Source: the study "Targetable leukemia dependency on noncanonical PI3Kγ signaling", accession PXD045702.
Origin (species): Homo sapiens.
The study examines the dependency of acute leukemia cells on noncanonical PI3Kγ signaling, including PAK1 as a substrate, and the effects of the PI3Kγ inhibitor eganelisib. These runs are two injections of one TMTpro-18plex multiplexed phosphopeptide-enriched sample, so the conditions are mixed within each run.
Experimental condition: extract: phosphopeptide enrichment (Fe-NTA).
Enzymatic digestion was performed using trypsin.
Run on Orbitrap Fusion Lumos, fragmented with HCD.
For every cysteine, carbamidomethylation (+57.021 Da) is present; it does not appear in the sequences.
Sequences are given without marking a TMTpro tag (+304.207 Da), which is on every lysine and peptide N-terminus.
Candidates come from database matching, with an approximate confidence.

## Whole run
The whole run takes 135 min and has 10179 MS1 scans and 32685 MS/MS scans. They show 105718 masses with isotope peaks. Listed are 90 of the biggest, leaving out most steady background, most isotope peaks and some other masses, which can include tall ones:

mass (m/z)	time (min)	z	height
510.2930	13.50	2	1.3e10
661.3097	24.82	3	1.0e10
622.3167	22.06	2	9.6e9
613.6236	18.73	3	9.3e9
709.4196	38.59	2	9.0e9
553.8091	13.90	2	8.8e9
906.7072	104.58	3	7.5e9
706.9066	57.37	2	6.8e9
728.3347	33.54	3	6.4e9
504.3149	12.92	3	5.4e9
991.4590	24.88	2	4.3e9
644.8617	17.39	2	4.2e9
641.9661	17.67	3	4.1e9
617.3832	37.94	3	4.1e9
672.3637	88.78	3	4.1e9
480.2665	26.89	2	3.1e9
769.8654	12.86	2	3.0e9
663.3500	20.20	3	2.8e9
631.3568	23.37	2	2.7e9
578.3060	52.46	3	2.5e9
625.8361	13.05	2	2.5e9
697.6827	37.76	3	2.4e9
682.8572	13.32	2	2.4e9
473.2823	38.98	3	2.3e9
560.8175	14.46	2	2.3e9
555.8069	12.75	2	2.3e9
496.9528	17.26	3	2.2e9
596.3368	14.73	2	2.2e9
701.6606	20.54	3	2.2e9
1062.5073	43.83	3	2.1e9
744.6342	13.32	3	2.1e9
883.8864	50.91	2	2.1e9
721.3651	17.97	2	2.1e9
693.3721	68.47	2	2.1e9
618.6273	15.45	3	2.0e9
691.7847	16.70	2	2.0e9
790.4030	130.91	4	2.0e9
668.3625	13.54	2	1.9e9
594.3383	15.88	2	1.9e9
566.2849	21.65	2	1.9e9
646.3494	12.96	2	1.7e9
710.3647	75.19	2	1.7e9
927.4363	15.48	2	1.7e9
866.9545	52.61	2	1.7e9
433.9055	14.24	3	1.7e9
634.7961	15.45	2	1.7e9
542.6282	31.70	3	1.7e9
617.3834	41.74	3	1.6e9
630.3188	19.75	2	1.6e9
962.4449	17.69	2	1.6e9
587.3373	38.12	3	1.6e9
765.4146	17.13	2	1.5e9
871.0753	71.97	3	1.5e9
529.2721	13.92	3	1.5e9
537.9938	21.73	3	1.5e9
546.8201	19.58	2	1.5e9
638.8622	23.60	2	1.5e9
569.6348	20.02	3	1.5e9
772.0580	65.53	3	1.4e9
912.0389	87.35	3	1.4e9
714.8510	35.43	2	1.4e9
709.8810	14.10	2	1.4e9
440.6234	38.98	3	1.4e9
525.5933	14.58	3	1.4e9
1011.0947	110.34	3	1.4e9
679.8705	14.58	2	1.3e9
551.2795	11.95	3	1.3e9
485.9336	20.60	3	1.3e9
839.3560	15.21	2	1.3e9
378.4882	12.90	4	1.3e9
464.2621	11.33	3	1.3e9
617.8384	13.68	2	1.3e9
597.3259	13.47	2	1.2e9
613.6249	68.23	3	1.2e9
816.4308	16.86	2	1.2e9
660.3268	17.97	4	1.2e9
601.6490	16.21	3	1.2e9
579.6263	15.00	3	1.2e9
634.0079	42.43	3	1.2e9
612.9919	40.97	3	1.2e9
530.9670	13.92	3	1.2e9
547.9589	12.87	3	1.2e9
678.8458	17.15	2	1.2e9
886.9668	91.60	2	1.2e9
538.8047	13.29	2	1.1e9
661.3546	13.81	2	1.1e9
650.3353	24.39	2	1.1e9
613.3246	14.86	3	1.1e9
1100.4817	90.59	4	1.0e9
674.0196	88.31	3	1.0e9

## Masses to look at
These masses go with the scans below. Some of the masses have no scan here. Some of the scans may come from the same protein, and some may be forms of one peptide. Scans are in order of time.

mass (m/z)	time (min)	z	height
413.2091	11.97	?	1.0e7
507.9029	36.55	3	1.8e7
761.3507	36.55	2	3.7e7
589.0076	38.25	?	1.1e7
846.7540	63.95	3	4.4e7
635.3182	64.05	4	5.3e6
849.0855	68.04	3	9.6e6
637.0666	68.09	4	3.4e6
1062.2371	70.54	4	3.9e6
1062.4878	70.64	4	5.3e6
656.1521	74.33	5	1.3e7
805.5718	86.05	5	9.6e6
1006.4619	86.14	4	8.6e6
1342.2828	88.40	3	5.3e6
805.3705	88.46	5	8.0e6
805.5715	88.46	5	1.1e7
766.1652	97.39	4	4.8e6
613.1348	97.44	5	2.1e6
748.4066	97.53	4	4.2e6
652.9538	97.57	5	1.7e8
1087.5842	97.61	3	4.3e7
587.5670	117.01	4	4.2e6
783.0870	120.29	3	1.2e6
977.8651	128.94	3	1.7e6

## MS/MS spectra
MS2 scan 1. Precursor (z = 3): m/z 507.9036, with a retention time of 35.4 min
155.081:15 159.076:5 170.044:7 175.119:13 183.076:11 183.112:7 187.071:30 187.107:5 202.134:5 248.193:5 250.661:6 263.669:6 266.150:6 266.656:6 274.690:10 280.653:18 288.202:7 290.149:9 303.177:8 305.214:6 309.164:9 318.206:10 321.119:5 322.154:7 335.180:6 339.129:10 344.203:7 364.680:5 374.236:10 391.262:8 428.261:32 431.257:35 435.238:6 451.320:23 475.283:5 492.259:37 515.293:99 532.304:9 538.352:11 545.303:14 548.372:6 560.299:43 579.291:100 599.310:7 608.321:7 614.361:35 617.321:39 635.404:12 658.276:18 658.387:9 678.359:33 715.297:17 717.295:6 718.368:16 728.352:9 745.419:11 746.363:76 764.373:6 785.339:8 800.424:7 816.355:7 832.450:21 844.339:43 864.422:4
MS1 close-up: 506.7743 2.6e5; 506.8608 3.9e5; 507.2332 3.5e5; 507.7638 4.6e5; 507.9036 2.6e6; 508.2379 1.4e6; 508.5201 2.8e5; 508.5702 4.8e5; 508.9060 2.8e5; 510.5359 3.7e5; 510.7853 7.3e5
Assignments: y1 (175.12) | y2 (322.15) | y3 (435.24) | y4 (492.26) | y5 (579.29) | y5²⁺ (290.15) | y6 (678.36) | y8 (864.42) | b3 (658.28) | b4 (715.30) | b5 (844.34) | y4-CH4SO (428.26) | y5-CH4SO (515.29) | y6-CH4SO (614.36) | y8-CH4SO (800.42) | b2-H3PO4 (431.26) | b3-H3PO4 (560.30) | b4-H3PO4 (617.32) | b5-H3PO4 (746.36) | internal GE-CO (159.08) | internal GE (187.07) | internal VS (187.11) | intact tag (305.21)
Best match: S[Phospho]GEGEVSGLM[Oxidation]R (confidence 0.99)

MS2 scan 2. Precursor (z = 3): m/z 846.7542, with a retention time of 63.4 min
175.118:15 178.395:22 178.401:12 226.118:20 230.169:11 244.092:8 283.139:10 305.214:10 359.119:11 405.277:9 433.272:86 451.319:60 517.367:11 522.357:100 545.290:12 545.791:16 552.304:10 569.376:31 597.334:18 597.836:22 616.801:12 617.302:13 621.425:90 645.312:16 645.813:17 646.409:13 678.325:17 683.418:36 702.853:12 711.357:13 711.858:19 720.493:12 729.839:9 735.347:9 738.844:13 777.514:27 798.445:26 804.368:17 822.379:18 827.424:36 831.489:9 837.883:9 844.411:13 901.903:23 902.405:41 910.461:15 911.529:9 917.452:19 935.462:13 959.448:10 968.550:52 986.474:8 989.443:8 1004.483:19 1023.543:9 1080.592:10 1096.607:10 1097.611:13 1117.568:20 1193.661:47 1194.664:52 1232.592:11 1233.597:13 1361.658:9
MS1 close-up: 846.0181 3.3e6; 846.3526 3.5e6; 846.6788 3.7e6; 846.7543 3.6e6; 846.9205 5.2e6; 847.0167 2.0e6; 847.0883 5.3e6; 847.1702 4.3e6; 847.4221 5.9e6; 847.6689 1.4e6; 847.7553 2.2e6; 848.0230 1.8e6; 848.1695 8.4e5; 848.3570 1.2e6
Assignments: y1 (451.32) | y2 (522.36) | y3 (621.43) | y4 (720.49) | y5 (777.51) | b3 (678.33) | b4 (735.35) | b5 (822.38) | b6 (935.46) | b2-H2O (545.29) | b5-H2O (804.37) | b6-H2O (917.45) | b7-H3PO4 (1004.48) | b8-H3PO4 (1117.57) | b9-H3PO4 (1232.59) | internal DGA (244.09) | internal DGAD (359.12) | intact tag (305.21) | b9-H3PO4+i (1233.60)
Best match: EEDGSLS[Phospho]LDGADSTGVVAK (confidence 0.98)

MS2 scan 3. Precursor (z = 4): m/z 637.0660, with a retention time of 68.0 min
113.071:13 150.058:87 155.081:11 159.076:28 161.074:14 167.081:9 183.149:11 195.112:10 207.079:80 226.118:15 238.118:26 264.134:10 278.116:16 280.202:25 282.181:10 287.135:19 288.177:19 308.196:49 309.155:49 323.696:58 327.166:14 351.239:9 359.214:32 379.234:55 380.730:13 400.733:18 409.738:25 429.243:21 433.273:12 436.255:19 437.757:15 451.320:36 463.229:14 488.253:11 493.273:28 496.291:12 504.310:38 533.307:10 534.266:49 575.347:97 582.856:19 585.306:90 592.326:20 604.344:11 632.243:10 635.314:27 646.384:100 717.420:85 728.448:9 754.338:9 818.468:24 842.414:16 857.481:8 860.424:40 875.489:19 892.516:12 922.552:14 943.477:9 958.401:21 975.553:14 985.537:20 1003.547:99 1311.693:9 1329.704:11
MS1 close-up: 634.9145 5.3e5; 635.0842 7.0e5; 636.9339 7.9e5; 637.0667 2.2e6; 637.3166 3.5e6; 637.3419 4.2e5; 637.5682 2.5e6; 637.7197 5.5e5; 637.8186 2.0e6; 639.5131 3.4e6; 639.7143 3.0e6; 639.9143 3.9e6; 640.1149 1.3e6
Assignments: y1 (150.06) | y2 (207.08) | y3 (278.12) | y5 (488.25) | y6 (585.31) | b2 (433.27) | b3 (504.31) | b4 (575.35) | b5 (646.38) | b6 (717.42) | b7 (818.47) | b8 (875.49) | b9 (1003.55) | b13 (1329.70) | b8-H2O (857.48) | b9-H2O (985.54) | b13-H2O (1311.69) | a9 (975.55) | internal PG (155.08) | internal TG (159.08) | internal PP (195.11) | internal QP (226.12) | internal PLA (282.18) | internal TGQ (287.14) | internal PPL (308.20) | internal PGTA (327.17) | internal APPL (379.23) | internal PPLAG (436.26) | internal PGAPPL (533.31)
Best match: GAAAAATGQPGTAPAGT[Phospho]PGAPPLAGM (confidence 0.90) or GAAAAATGQPGT[Phospho]APAGTPGAPPLAGM (confidence 0.05)

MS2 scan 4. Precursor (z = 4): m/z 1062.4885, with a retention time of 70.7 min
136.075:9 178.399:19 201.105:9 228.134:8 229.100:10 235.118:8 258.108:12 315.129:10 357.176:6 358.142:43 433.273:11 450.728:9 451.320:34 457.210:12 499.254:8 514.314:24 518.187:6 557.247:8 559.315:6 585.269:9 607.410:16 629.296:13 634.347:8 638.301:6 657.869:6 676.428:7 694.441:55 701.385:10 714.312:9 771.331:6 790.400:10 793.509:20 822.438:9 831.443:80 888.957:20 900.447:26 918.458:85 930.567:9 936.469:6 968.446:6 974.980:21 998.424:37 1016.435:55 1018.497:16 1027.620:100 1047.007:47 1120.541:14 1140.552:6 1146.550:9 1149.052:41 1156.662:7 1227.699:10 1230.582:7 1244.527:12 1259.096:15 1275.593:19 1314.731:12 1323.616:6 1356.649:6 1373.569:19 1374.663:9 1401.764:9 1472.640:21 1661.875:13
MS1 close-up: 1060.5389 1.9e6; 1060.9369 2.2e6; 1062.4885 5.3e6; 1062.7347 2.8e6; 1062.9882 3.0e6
Assignments: y1 (451.32) | y3 (607.41) | y4 (694.44) | y5 (793.51) | y6 (930.57) | y7 (1027.62) | y7²⁺ (514.31) | y8 (1156.66) | y9 (1227.70) | y10 (1314.73) | y10²⁺ (657.87) | y11 (1401.76) | y11²⁺ (701.39) | y13 (1661.88) | y13²⁺ (831.44) | y14²⁺ (888.96) | y16²⁺ (974.98) | y17²⁺ (1018.50) | y18²⁺ (1047.01) | y19²⁺ (1120.54) | y20²⁺ (1149.05) | y21²⁺ (1230.58) | y22²⁺ (1259.10) | y23²⁺ (1323.62) | b1 (433.27) | b4 (634.35) | b7 (1016.44) | b9 (1244.53) | b10 (1373.57) | b11 (1472.64) | y4-H2O (676.43) | y13-H2O²⁺ (822.44) | b3-H2O (559.32) | b6-H3PO4 (790.40) | b7-H3PO4 (918.46) | b7-H2O (998.42) | b9-H3PO4 (1146.55) | b10-H3PO4 (1275.59) | b11-H3PO4 (1374.66) | internal PM-CO (201.11) | internal VQ (228.13) | internal PM (229.10) | internal PH (235.12) | internal QE (258.11) | internal QEG (315.13) | internal EVQ (357.18) | internal PME (358.14) | internal PMEV (457.21) | internal PMEVQ (585.27) | internal PMEVQE (714.31) | Y immonium (136.08)
Best match: QGSGS[Phospho]SQPMEVQEGYGFGSGDDPYSSAEPHVSGVK isolated at M+1 (confidence 0.50) or QGS[Phospho]GSSQPMEVQEGYGFGSGDDPYSSAEPHVSGVK isolated at M+1 (confidence 0.45)

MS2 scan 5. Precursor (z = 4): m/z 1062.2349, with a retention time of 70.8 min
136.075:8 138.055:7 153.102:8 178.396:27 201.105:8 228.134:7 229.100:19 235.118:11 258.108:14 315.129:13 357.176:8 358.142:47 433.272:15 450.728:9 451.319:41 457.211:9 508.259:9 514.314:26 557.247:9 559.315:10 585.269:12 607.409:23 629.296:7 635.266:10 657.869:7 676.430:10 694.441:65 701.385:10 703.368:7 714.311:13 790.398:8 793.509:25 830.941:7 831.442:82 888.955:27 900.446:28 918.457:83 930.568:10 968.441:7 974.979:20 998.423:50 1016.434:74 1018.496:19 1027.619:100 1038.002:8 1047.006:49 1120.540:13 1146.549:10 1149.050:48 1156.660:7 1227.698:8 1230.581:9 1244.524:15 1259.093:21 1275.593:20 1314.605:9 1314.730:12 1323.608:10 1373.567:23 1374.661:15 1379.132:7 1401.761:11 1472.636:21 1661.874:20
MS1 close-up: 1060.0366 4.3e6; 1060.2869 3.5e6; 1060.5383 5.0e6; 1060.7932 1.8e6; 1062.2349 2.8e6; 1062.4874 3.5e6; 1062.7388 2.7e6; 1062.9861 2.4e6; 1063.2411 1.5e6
Assignments: y1 (451.32) | y3 (607.41) | y4 (694.44) | y5 (793.51) | y6 (930.57) | y7 (1027.62) | y7²⁺ (514.31) | y8 (1156.66) | y9 (1227.70) | y10 (1314.73) | y10²⁺ (657.87) | y11 (1401.76) | y11²⁺ (701.39) | y13 (1661.87) | y13²⁺ (831.44) | y14²⁺ (888.96) | y16²⁺ (974.98) | y17²⁺ (1018.50) | y18²⁺ (1047.01) | y19²⁺ (1120.54) | y20²⁺ (1149.05) | y21²⁺ (1230.58) | y22²⁺ (1259.09) | y23²⁺ (1323.61) | b1 (433.27) | b4 (714.31) | b7 (1016.43) | b9 (1244.52) | b10 (1373.57) | b11 (1472.64) | y4-H2O (676.43) | y18-H2O²⁺ (1038.00) | y23-H2O²⁺ (1314.61) | y24-NH3²⁺ (1379.13) | b3-H3PO4 (559.32) | b5-H3PO4 (703.37) | b6-H3PO4 (790.40) | b7-H3PO4 (918.46) | b7-H2O (998.42) | b9-H3PO4 (1146.55) | b10-H3PO4 (1275.59) | b11-H3PO4 (1374.66) | a3 (629.30) | internal PM-CO (201.11) | internal VQ (228.13) | internal PM (229.10) | internal PH (235.12) | internal QE (258.11) | internal QEG (315.13) | internal EVQ (357.18) | internal PME (358.14) | internal PMEV (457.21) | internal PMEVQ (585.27) | internal PYSSAE (635.27) | Y immonium (136.08)
Best match: QGS[Phospho]GSSQPMEVQEGYGFGSGDDPYSSAEPHVSGVK (confidence 0.95) or QGSGS[Phospho]SQPMEVQEGYGFGSGDDPYSSAEPHVSGVK (confidence 0.05)

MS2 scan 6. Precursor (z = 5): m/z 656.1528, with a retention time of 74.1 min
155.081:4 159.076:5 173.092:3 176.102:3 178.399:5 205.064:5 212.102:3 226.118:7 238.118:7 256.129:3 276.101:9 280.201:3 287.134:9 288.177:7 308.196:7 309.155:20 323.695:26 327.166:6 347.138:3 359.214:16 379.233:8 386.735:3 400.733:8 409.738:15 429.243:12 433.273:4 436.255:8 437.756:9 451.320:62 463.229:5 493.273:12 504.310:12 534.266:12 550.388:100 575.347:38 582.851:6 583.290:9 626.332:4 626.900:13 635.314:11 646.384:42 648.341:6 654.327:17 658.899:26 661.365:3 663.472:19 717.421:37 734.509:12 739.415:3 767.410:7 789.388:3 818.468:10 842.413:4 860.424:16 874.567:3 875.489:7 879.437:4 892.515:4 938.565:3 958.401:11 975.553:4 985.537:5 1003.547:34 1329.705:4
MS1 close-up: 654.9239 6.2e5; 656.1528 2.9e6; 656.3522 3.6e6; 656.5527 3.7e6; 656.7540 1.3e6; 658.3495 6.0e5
Compared with scan 3, the neutral mass is about 731.49 Da heavier. Shared peaks include that scan's b3, b4, b5, b6, b7, b8, b9 and b13. Moved by the same mass: that scan's y2 to 938.57 (y6 here).
Assignments: y1 (451.32) | y2 (550.39) | y3 (663.47) | y4 (734.51) | y6 (938.57) | y10²⁺ (658.90) | b2 (433.27) | b3 (504.31) | b4 (575.35) | b5 (646.38) | b6 (717.42) | b7 (818.47) | b8 (875.49) | b9 (1003.55) | b13 (1329.71) | y6-CH4SO (874.57) | y10-CH4SO²⁺ (626.90) | b9-H2O (985.54) | a9 (975.55) | internal PG (155.08) | internal TG (159.08) | internal AT (173.09) | internal GM[Oxidation] (205.06) | internal QP (226.12) | internal PGT-H2O (238.12) | internal PGT (256.13) | internal AGM[Oxidation] (276.10) | internal TGQ (287.13) | internal PPL (308.20) | internal PGTA (327.17) | internal AGM[Oxidation]A (347.14) | internal APPL (379.23) | internal PPLAG (436.26) | internal PPLAGM[Oxidation] (583.29)
Best match: GAAAAATGQPGTAPAGT[Phospho]PGAPPLAGM[Oxidation]AIVK (confidence 0.90) or GAAAAATGQPGT[Phospho]APAGTPGAPPLAGM[Oxidation]AIVK (confidence 0.10)

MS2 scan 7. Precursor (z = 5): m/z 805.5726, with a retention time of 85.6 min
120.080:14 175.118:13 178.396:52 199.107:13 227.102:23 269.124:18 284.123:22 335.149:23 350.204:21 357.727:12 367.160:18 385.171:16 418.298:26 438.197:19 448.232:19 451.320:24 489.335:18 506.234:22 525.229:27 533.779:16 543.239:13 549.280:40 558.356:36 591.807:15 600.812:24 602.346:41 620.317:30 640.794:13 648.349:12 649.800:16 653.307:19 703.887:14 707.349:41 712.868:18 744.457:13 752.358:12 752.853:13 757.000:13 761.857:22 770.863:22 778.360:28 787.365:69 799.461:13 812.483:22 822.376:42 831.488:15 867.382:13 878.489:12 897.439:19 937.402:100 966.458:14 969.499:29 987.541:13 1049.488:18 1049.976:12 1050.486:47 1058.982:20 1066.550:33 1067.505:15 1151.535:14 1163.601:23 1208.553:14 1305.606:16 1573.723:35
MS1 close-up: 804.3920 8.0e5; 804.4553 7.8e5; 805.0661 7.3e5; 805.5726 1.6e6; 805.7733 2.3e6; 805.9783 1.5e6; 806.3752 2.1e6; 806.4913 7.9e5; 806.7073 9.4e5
Assignments: y1 (175.12) | y2 (335.15) | y3 (448.23) | y4 (549.28) | y5 (620.32) | y6 (707.35) | y7 (822.38) | y8 (937.40) | y9 (1050.49) | y10 (1151.54) | y11 (1208.55) | y12 (1305.61) | y12²⁺ (653.31) | y16 (1573.72) | y16²⁺ (787.37) | b1 (418.30) | b2 (489.34) | b6 (897.44) | y16-H2O²⁺ (778.36) | y22-NH3²⁺ (1049.98) | b3-H3PO4 (558.36) | b6-H3PO4 (799.46) | b7-H2O (966.46) | b8-H3PO4 (987.54) | b8-H2O (1067.51) | internal PE-CO (199.11) | internal PE (227.10) | internal PGGG (269.12) | internal PEG (284.12) | internal PEGT (385.17) | internal PEGTSA (543.24)
Best match: LAS[Phospho]PSGSTSS[Phospho]GLEVVAPEGTSAPGGGPGTLDDSATICR isolated at M+1 (confidence 0.35) or LAS[Phospho]PSGS[Phospho]TSSGLEVVAPEGTSAPGGGPGTLDDSATICR isolated at M+1 (confidence 0.25) or LAS[Phospho]PSGSTS[Phospho]SGLEVVAPEGTSAPGGGPGTLDDSATICR isolated at M+1 (confidence 0.25) or other (confidence 0.15)

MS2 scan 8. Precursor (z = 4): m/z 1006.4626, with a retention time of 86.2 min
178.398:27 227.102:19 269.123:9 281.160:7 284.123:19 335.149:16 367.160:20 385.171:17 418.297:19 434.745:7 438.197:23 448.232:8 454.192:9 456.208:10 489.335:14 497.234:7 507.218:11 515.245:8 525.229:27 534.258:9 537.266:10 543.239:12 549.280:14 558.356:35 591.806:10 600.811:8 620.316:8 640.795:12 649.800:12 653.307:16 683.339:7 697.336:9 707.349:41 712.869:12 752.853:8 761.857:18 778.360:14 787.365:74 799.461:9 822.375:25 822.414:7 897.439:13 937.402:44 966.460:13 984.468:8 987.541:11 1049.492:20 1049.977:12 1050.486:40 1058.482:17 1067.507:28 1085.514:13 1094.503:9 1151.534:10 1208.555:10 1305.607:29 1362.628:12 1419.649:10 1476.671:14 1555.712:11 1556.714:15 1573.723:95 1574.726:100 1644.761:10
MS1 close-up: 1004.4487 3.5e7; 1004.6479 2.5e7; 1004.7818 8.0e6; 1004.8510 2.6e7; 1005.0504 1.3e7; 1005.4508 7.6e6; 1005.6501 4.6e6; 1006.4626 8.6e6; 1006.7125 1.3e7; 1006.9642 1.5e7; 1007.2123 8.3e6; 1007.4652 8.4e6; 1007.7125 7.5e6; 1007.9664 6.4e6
Assignments: y2 (335.15) | y3 (448.23) | y4 (549.28) | y5 (620.32) | y6 (707.35) | y7 (822.38) | y8 (937.40) | y9 (1050.49) | y10 (1151.53) | y11 (1208.56) | y12 (1305.61) | y12²⁺ (653.31) | y13 (1362.63) | y14 (1419.65) | y15 (1476.67) | y16 (1573.72) | y16²⁺ (787.37) | y17 (1644.76) | y22²⁺ (1058.48) | b1 (418.30) | b2 (489.34) | b6 (897.44) | b7 (984.47) | b8 (1085.51) | y16-H2O (1555.71) | y16-H2O²⁺ (778.36) | y22-NH3²⁺ (1049.98) | b3-H3PO4 (558.36) | b5-H2O (822.41) | b6-H3PO4 (799.46) | b7-H2O (966.46) | b8-H3PO4 (987.54) | b8-H2O (1067.51) | internal PE (227.10) | internal PGGG (269.12) | internal PEG (284.12) | internal PEGT (385.17) | internal PEGTSA (543.24) | y16-H2O+i (1556.71) | y16+i (1574.73)
Best match: LAS[Phospho]PSGSTSS[Phospho]GLEVVAPEGTSAPGGGPGTLDDSATICR (confidence 0.55) or LAS[Phospho]PSGSTS[Phospho]SGLEVVAPEGTSAPGGGPGTLDDSATICR (confidence 0.30) or other (confidence 0.15)

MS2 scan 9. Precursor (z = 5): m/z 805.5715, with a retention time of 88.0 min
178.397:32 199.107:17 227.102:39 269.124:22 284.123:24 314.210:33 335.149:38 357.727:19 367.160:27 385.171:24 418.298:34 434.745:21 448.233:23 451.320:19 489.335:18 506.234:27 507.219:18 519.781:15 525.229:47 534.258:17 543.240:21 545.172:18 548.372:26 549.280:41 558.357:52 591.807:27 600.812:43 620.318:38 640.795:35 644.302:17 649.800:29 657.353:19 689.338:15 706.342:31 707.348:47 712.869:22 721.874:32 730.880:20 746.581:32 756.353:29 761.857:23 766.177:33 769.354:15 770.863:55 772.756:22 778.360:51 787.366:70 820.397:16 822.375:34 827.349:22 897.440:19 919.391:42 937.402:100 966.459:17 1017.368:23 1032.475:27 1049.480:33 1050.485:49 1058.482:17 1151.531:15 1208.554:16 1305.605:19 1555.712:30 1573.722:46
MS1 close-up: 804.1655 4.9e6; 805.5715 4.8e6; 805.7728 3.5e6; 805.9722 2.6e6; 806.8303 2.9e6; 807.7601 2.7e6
Assignments: y2 (335.15) | y3 (448.23) | y4 (549.28) | y5 (620.32) | y6 (707.35) | y7 (822.38) | y8 (937.40) | y9 (1050.49) | y10 (1151.53) | y11 (1208.55) | y12 (1305.61) | y16 (1573.72) | y16²⁺ (787.37) | y22²⁺ (1058.48) | b1 (418.30) | b2 (489.34) | b6 (897.44) | y6-H2O (689.34) | y8-H2O (919.39) | y9-H2O (1032.48) | y12-H2O²⁺ (644.30) | y16-H2O (1555.71) | y16-H2O²⁺ (778.36) | y22-H2O²⁺ (1049.48) | b3-H3PO4 (558.36) | b7-H3PO4 (966.46) | internal PE-CO (199.11) | internal PE (227.10) | internal PGGG (269.12) | internal PEG (284.12) | internal PEGT (385.17) | internal PEGTSA (543.24)
Best match: LAS[Phospho]PSGS[Phospho]TSSGLEVVAPEGTSAPGGGPGTLDDSATICR isolated at M+1 (confidence 0.60) or LAS[Phospho]PS[Phospho]GSTSSGLEVVAPEGTSAPGGGPGTLDDSATICR isolated at M+1 (confidence 0.15) or LAS[Phospho]PSGST[Phospho]SSGLEVVAPEGTSAPGGGPGTLDDSATICR isolated at M+1 (confidence 0.05) or LAS[Phospho]PSGSTS[Phospho]SGLEVVAPEGTSAPGGGPGTLDDSATICR isolated at M+1 (confidence 0.05) or other (confidence 0.15)

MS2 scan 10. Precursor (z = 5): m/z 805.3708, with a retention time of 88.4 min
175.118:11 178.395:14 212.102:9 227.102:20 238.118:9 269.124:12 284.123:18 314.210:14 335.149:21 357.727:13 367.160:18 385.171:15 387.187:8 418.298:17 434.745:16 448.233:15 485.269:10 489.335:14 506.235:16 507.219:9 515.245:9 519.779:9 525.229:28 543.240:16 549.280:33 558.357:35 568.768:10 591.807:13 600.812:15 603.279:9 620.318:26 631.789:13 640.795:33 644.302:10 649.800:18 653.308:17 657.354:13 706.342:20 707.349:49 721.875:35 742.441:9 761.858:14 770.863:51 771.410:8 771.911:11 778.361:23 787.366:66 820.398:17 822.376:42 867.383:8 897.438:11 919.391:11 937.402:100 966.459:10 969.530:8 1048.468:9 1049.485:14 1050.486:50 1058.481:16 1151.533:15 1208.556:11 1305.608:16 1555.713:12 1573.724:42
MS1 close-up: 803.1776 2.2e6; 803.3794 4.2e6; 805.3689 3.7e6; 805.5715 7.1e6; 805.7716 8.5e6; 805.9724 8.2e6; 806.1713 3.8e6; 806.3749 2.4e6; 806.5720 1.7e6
Assignments: y1 (175.12) | y2 (335.15) | y3 (448.23) | y4 (549.28) | y5 (620.32) | y6 (707.35) | y7 (822.38) | y8 (937.40) | y9 (1050.49) | y10 (1151.53) | y11 (1208.56) | y12 (1305.61) | y12²⁺ (653.31) | y16 (1573.72) | y16²⁺ (787.37) | y22²⁺ (1058.48) | b1 (418.30) | b2 (489.34) | b6 (897.44) | y8-H2O (919.39) | y12-H2O²⁺ (644.30) | y16-H2O (1555.71) | y16-H2O²⁺ (778.36) | y22-H2O²⁺ (1049.49) | b3-H3PO4 (558.36) | b5-H3PO4 (742.44) | b7-H3PO4 (966.46) | internal PGG (212.10) | internal PE (227.10) | internal PGGG (269.12) | internal PEG (284.12) | internal PEGT (385.17) | internal SGLE (387.19) | internal PEGTSA (543.24)
Best match: LAS[Phospho]PSGS[Phospho]TSSGLEVVAPEGTSAPGGGPGTLDDSATICR (confidence 0.60) or LAS[Phospho]PSGSTS[Phospho]SGLEVVAPEGTSAPGGGPGTLDDSATICR (confidence 0.15) or LAS[Phospho]PSGSTSS[Phospho]GLEVVAPEGTSAPGGGPGTLDDSATICR (confidence 0.10) or LAS[Phospho]PSGST[Phospho]SSGLEVVAPEGTSAPGGGPGTLDDSATICR (confidence 0.05)

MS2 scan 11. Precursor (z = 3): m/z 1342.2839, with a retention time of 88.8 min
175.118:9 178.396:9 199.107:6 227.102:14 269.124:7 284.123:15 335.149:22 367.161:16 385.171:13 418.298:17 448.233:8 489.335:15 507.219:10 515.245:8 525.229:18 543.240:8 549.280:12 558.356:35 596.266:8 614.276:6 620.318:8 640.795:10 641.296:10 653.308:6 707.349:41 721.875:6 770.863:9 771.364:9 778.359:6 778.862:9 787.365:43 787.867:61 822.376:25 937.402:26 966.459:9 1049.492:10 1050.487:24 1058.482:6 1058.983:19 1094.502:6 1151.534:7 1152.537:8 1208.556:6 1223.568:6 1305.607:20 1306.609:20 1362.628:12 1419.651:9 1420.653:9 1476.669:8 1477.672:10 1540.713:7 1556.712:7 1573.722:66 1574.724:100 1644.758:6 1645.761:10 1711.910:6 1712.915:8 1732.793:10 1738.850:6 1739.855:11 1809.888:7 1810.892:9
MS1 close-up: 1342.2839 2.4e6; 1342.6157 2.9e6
Assignments: y1 (175.12) | y2 (335.15) | y3 (448.23) | y4 (549.28) | y5 (620.32) | y6 (707.35) | y7 (822.38) | y8 (937.40) | y9 (1050.49) | y10 (1151.53) | y11 (1208.56) | y12 (1305.61) | y12²⁺ (653.31) | y13 (1362.63) | y14 (1419.65) | y15 (1476.67) | y16 (1573.72) | y16²⁺ (787.37) | y17 (1644.76) | y22²⁺ (1058.48) | b1 (418.30) | b2 (489.34) | y11-NH3²⁺ (596.27) | y16-NH3 (1556.71) | y16-H2O²⁺ (778.36) | b3-H3PO4 (558.36) | b7-H3PO4 (966.46) | b13-H3PO4 (1540.71) | b15-H3PO4 (1738.85) | b16-H3PO4 (1809.89) | internal PE-CO (199.11) | internal PE (227.10) | internal PGGG (269.12) | internal PEG (284.12) | internal PEGT (385.17) | internal PEGTSA (543.24) | y16-H2O²⁺+i (778.86) | y16²⁺+i (787.87) | y22²⁺+i (1058.98) | y10+i (1152.54) | y12+i (1306.61) | y14+i (1420.65) | y15+i (1477.67) | y16+i (1574.72) | y17+i (1645.76) | b15-H3PO4+i (1739.86) | b16-H3PO4+i (1810.89)
Best match: LAS[Phospho]PSGS[Phospho]TSSGLEVVAPEGTSAPGGGPGTLDDSATICR isolated at M+2 (confidence 0.30) or LAS[Phospho]PS[Phospho]GSTSSGLEVVAPEGTSAPGGGPGTLDDSATICR isolated at M+2 (confidence 0.25) or LAS[Phospho]PSGSTSS[Phospho]GLEVVAPEGTSAPGGGPGTLDDSATICR isolated at M+2 (confidence 0.15) or LAS[Phospho]PSGSTS[Phospho]SGLEVVAPEGTSAPGGGPGTLDDSATICR isolated at M+2 (confidence 0.15)

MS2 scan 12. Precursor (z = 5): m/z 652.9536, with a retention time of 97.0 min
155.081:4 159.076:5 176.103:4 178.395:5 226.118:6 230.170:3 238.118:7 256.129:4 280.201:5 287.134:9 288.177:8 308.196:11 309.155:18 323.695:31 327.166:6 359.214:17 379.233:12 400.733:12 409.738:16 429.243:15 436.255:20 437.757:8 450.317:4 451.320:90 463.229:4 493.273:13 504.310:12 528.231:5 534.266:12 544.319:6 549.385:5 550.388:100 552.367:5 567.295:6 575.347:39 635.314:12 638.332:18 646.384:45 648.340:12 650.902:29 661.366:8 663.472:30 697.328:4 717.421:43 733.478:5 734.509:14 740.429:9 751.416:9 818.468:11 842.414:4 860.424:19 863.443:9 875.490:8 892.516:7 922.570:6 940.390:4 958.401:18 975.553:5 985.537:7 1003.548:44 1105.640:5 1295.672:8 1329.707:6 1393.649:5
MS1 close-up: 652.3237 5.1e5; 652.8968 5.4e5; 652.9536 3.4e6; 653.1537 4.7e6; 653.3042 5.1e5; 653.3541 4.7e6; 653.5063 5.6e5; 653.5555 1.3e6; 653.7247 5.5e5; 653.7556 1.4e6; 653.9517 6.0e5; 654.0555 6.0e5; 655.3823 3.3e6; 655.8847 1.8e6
Compared with scan 6, the neutral mass is about 16.00 Da lighter. Shared peaks include that scan's b7, b8, b9, b13, y1, y2, y3 and y4. Shifted by that mass, divided by the ion's charge: that scan's y6 to 922.57, y10²⁺ to 650.90.
Assignments: y1 (451.32) | y2 (550.39) | y3 (663.47) | y4 (734.51) | y6 (922.57) | y10²⁺ (650.90) | b3 (504.31) | b4 (575.35) | b5 (646.38) | b6 (717.42) | b7 (818.47) | b8 (875.49) | b9 (1003.55) | b13 (1329.71) | b9-H2O (985.54) | a9 (975.55) | internal PG (155.08) | internal TG (159.08) | internal QP (226.12) | internal PGT-H2O (238.12) | internal PGT (256.13) | internal TGQ (287.13) | internal PPL (308.20) | internal PGTA (327.17) | internal APPL (379.23) | internal PPLAG (436.26) | internal PPLAGM (567.30)
Best match: GAAAAATGQPGTAPAGT[Phospho]PGAPPLAGMAIVK (confidence 0.85) or other (confidence 0.15)

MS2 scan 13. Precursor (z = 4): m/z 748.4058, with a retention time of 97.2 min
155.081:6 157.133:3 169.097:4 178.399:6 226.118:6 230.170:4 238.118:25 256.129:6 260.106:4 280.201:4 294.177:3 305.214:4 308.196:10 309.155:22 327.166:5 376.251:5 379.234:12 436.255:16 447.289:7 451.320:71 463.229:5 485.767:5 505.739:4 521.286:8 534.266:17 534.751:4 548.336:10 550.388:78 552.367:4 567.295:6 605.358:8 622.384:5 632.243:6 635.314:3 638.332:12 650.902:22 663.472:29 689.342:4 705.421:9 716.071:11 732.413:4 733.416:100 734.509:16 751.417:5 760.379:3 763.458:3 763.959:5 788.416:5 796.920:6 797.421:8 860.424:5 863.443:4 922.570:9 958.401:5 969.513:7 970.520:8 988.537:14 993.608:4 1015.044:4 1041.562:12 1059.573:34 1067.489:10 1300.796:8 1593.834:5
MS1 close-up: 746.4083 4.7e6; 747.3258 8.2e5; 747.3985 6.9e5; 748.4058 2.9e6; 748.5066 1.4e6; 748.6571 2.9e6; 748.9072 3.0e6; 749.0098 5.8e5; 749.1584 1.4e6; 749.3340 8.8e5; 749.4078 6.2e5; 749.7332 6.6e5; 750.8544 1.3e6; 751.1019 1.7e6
Against scan 12, this peptide measures about 270.14 Da lighter. Shared peaks include scan 12's y1, y2, y3, y4, y6 and y10²⁺. Shifted by that mass: scan 12's b5 to 376.25 (b1 here), b6 to 447.29 (b2 here), b7 to 548.34 (b3 here), b8 to 605.36 (b4 here), b9 to 733.42 (b5 here).
Assignments: y1 (451.32) | y2 (550.39) | y3 (663.47) | y4 (734.51) | y6 (922.57) | y7 (993.61) | y10 (1300.80) | y10²⁺ (650.90) | y13²⁺ (763.46) | b1 (376.25) | b2 (447.29) | b3 (548.34) | b4 (605.36) | b5 (733.42) | b8 (988.54) | b9 (1059.57) | b8-H2O (970.52) | b9-H2O (1041.56) | a5 (705.42) | internal PG (155.08) | internal AP (169.10) | internal QP (226.12) | internal PGT-H2O (238.12) | internal PGT (256.13) | internal AGM (260.11) | internal PPL (308.20) | internal PGTA (327.17) | internal APPL (379.23) | internal PPLAG (436.26) | internal PPLAGM (567.30) | intact tag (305.21) | y13²⁺+i (763.96)
Best match: AATGQPGTAPAGT[Phospho]PGAPPLAGMAIVK (confidence 0.98)

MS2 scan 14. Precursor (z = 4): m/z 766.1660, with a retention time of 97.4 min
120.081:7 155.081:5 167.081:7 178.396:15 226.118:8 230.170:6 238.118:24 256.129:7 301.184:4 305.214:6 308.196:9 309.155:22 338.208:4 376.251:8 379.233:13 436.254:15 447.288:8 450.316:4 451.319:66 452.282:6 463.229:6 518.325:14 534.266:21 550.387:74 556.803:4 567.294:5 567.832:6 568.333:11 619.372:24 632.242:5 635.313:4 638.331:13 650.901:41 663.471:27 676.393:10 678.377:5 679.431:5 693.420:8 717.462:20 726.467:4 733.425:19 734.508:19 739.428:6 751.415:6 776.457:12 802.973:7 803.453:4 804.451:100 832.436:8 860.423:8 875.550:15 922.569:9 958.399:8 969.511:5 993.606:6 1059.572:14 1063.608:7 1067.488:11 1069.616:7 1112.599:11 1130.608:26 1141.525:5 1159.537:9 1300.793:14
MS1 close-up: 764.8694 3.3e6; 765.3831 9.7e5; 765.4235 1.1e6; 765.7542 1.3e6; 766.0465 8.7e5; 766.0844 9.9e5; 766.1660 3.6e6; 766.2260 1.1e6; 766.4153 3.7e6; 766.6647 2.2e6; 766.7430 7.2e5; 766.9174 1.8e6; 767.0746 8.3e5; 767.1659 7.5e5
Against scan 13, the neutral mass is about 71.04 Da heavier. The peaks in common include scan 13's y1, y2, y3, y4, y6, y7, y10 and y10²⁺. Moved by the same mass: scan 13's b3 to 619.37 (b4 here), b4 to 676.39 (b5 here), b5 to 804.45 (b6 here), b8 to 1059.57 (b9 here), b9 to 1130.61 (b10 here).
Assignments: y1 (451.32) | y2 (550.39) | y3 (663.47) | y4 (734.51) | y6 (922.57) | y7 (993.61) | y10 (1300.79) | y10²⁺ (650.90) | b1 (376.25) | b2 (447.29) | b3 (518.33) | b4 (619.37) | b5 (676.39) | b6 (804.45) | b9 (1059.57) | b10 (1130.61) | b10-H2O (1112.60) | a6 (776.46) | internal PG (155.08) | internal QP (226.12) | internal PGT-H2O (238.12) | internal PGT (256.13) | internal PPL (308.20) | internal APPL (379.23) | internal PPLAG (436.25) | internal PPLAGM (567.29) | intact tag (305.21)
Best match: AAATGQPGTAPAGT[Phospho]PGAPPLAGMAIVK (confidence 0.98)

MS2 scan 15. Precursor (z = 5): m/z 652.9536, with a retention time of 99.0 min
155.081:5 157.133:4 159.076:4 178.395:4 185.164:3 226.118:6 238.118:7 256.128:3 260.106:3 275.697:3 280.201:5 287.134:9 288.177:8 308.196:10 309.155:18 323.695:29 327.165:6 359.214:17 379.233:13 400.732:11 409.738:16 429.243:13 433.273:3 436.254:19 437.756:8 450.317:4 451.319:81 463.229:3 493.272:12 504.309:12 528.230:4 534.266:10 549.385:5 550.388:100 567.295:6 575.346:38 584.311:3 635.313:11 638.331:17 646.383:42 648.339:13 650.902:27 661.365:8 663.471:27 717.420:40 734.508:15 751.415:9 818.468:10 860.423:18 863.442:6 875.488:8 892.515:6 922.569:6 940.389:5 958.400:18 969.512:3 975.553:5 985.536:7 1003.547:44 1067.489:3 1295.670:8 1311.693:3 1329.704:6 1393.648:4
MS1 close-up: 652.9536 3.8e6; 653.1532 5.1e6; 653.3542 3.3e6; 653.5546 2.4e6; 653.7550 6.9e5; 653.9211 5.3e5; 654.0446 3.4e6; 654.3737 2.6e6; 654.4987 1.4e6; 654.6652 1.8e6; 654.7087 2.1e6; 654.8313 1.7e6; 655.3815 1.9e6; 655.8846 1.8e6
Same precursor as scan 12, but 2 min later. Shared peaks include that scan's b9, b13, y1, y2, y3, y4, y6 and y10²⁺.
Assignments: y1 (451.32) | y2 (550.39) | y2²⁺ (275.70) | y3 (663.47) | y4 (734.51) | y6 (922.57) | y10²⁺ (650.90) | b2 (433.27) | b3 (504.31) | b4 (575.35) | b5 (646.38) | b6 (717.42) | b7 (818.47) | b8 (875.49) | b9 (1003.55) | b13 (1329.70) | b9-H2O (985.54) | b13-H2O (1311.69) | a9 (975.55) | internal PG (155.08) | internal TG (159.08) | internal QP (226.12) | internal PGT-H2O (238.12) | internal PGT (256.13) | internal AGM (260.11) | internal TGQ (287.13) | internal PPL (308.20) | internal PGTA (327.17) | internal APPL (379.23) | internal PPLAG (436.25) | internal PPLAGM (567.30)
Best match: GAAAAATGQPGTAPAGT[Phospho]PGAPPLAGMAIVK (confidence 0.95)

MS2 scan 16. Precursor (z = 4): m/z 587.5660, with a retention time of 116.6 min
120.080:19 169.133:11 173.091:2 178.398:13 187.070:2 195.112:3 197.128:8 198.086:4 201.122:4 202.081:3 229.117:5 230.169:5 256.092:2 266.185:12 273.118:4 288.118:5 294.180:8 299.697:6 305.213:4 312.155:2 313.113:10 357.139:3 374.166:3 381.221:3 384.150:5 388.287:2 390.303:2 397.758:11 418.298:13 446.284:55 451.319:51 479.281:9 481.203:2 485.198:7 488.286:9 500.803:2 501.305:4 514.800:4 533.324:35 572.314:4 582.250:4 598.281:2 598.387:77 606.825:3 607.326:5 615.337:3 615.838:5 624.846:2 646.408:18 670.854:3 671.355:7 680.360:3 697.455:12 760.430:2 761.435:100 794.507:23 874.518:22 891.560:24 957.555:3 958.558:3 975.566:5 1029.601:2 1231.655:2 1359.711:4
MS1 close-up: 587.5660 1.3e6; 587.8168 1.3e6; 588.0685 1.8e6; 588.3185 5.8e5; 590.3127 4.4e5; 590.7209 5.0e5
Assignments: y1 (451.32) | y2 (598.39) | y2²⁺ (299.70) | y3 (697.46) | y4 (794.51) | y4²⁺ (397.76) | y5 (891.56) | y5²⁺ (446.28) | b1 (418.30) | b2 (533.32) | b3 (646.41) | b4 (761.44) | b5 (874.52) | b6 (975.57) | b6-H2O (957.56) | a1 (390.30) | internal PV-CO (169.13) | internal TA (173.09) | internal AD (187.07) | internal PP (195.11) | internal PV (197.13) | internal DL-CO (201.12) | internal DL (229.12) | internal TAD (288.12) | internal PPV (294.18) | F immonium (120.08) | intact tag (305.21) | b6-H2O+i (958.56)
Best match: LDLDLTADS[Phospho]QPPVFK (confidence 0.55) or LDLDLT[Phospho]ADSQPPVFK (confidence 0.45)

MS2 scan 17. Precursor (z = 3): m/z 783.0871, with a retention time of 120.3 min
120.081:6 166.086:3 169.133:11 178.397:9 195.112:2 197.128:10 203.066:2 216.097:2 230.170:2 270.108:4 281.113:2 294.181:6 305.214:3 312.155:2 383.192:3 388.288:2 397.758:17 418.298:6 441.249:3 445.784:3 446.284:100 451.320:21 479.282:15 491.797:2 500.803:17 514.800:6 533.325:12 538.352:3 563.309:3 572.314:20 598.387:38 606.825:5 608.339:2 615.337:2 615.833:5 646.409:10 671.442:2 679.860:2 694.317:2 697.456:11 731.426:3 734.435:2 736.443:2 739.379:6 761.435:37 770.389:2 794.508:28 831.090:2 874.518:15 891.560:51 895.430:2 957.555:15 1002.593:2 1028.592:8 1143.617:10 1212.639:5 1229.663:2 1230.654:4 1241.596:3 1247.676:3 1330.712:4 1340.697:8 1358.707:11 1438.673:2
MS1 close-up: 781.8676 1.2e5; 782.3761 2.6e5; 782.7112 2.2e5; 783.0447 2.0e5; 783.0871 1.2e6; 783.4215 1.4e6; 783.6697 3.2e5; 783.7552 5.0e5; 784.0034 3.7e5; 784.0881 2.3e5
Assignments: y1 (451.32) | y2 (598.39) | y3 (697.46) | y4 (794.51) | y4²⁺ (397.76) | y5 (891.56) | y5²⁺ (446.28) | b1 (418.30) | b2 (533.33) | b3 (646.41) | b4 (761.44) | b5 (874.52) | b8 (1241.60) | y6-NH3 (1002.59) | b6-H3PO4 (957.56) | b7-H3PO4 (1028.59) | b8-H3PO4 (1143.62) | b9-H3PO4 (1230.65) | b10-H3PO4 (1358.71) | b10-H2O (1438.67) | internal PV-CO (169.13) | internal PP (195.11) | internal PV (197.13) | internal DS (203.07) | internal SQ (216.10) | internal PPV (294.18) | internal PPVF (441.25) | F immonium (120.08) | intact tag (305.21)
Best match: LDLDLT[Phospho]ADSQPPVFK (confidence 0.99)

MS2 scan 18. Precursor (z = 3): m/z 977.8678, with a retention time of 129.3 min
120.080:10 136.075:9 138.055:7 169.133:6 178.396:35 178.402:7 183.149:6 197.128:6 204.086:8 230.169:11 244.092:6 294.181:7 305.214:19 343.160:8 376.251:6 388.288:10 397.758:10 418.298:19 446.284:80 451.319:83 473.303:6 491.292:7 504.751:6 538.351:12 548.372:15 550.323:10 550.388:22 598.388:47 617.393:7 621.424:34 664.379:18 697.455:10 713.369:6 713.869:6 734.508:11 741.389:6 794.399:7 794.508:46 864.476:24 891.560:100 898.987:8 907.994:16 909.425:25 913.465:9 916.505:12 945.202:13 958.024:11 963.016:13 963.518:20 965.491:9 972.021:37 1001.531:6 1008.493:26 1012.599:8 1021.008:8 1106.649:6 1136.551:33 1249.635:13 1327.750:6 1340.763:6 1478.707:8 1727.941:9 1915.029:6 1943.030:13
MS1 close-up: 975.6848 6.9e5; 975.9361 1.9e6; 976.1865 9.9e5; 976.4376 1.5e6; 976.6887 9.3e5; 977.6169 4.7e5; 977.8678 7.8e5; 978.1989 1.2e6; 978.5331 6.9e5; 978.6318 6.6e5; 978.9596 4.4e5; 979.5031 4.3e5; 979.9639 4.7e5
Compared with scan 17, this peptide measures about 584.34 Da heavier. Shared peaks include scan 17's y1, y2, y3, y4, y4²⁺, y5 and y5²⁺.
Assignments: y1 (451.32) | y2 (598.39) | y3 (697.46) | y4 (794.51) | y4²⁺ (397.76) | y5 (891.56) | y5²⁺ (446.28) | y7 (1106.65) | b9²⁺ (713.37) | b13²⁺ (913.47) | b15²⁺ (1021.01) | b2-H3PO4 (473.30) | b7-H3PO4²⁺ (550.32) | b9-H3PO4 (1327.75) | b9-H3PO4²⁺ (664.38) | b13-H3PO4 (1727.94) | b13-H3PO4²⁺ (864.48) | b14-H3PO4²⁺ (907.99) | b15-H3PO4 (1943.03) | b15-H3PO4²⁺ (972.02) | precursor-H3PO4³⁺ (945.20) | internal PV-CO (169.13) | internal PV (197.13) | internal PPV (294.18) | F immonium (120.08) | intact tag (305.21) | b9²⁺+i (713.87)
Best match: VS[Phospho]LERLDLDLTADSQPPVFK (confidence 0.90)

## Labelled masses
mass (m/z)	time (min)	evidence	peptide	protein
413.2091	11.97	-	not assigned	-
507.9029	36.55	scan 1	S[Phospho]GEGEVSGLM[Oxidation]R	TRIM28
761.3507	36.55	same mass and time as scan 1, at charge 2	S[Phospho]GEGEVSGLM[Oxidation]R	TRIM28
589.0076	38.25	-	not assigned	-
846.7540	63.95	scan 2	EEDGSLS[Phospho]LDGADSTGVVAK	TRIM28
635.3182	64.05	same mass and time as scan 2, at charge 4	EEDGSLS[Phospho]LDGADSTGVVAK	TRIM28
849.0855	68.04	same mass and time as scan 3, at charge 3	GAAAAATGQPGTAPAGT[Phospho]PGAPPLAGM (site uncertain)	TRIM28
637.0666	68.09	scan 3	GAAAAATGQPGTAPAGT[Phospho]PGAPPLAGM (site uncertain)	TRIM28
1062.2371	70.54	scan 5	QGS[Phospho]GSSQPMEVQEGYGFGSGDDPYSSAEPHVSGVK (site uncertain)	TRIM28
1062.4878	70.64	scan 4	QGSGS[Phospho]SQPMEVQEGYGFGSGDDPYSSAEPHVSGVK isolated at M+1 (site uncertain)	TRIM28
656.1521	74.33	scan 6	GAAAAATGQPGTAPAGT[Phospho]PGAPPLAGM[Oxidation]AIVK (site uncertain)	TRIM28
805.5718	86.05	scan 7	LAS[Phospho]PSGSTSS[Phospho]GLEVVAPEGTSAPGGGPGTLDDSATICR isolated at M+1 (site uncertain)	TRIM28
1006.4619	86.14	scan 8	LAS[Phospho]PSGSTSS[Phospho]GLEVVAPEGTSAPGGGPGTLDDSATICR (site uncertain)	TRIM28
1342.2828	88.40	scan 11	LAS[Phospho]PSGS[Phospho]TSSGLEVVAPEGTSAPGGGPGTLDDSATICR isolated at M+2 (site uncertain)	TRIM28
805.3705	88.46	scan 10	LAS[Phospho]PSGS[Phospho]TSSGLEVVAPEGTSAPGGGPGTLDDSATICR (site uncertain)	TRIM28
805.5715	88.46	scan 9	LAS[Phospho]PSGS[Phospho]TSSGLEVVAPEGTSAPGGGPGTLDDSATICR isolated at M+1 (site uncertain)	TRIM28
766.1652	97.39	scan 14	AAATGQPGTAPAGT[Phospho]PGAPPLAGMAIVK	TRIM28
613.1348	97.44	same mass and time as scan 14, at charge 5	AAATGQPGTAPAGT[Phospho]PGAPPLAGMAIVK	TRIM28
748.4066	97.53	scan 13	AATGQPGTAPAGT[Phospho]PGAPPLAGMAIVK	TRIM28
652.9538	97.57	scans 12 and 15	GAAAAATGQPGTAPAGT[Phospho]PGAPPLAGMAIVK	TRIM28
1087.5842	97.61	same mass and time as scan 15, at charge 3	GAAAAATGQPGTAPAGT[Phospho]PGAPPLAGMAIVK	TRIM28
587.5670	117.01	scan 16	LDLDLTADS[Phospho]QPPVFK (site uncertain)	TRIM28
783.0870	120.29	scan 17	LDLDLT[Phospho]ADSQPPVFK	TRIM28
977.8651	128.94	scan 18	VS[Phospho]LERLDLDLTADSQPPVFK	TRIM28

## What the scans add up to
- Scans 1, 2, 3, 4, 5, 6, 7, 8, 9, 10, 11, 12, 13, 14, 15, 16, 17 and 18: 10 peptides of Transcription intermediary factor 1-beta (TRIM28, Q13263). These scans cover residues 435-469, 473-483, 488-507, 525-554, 592-629 and 677-695 of its 835 residues.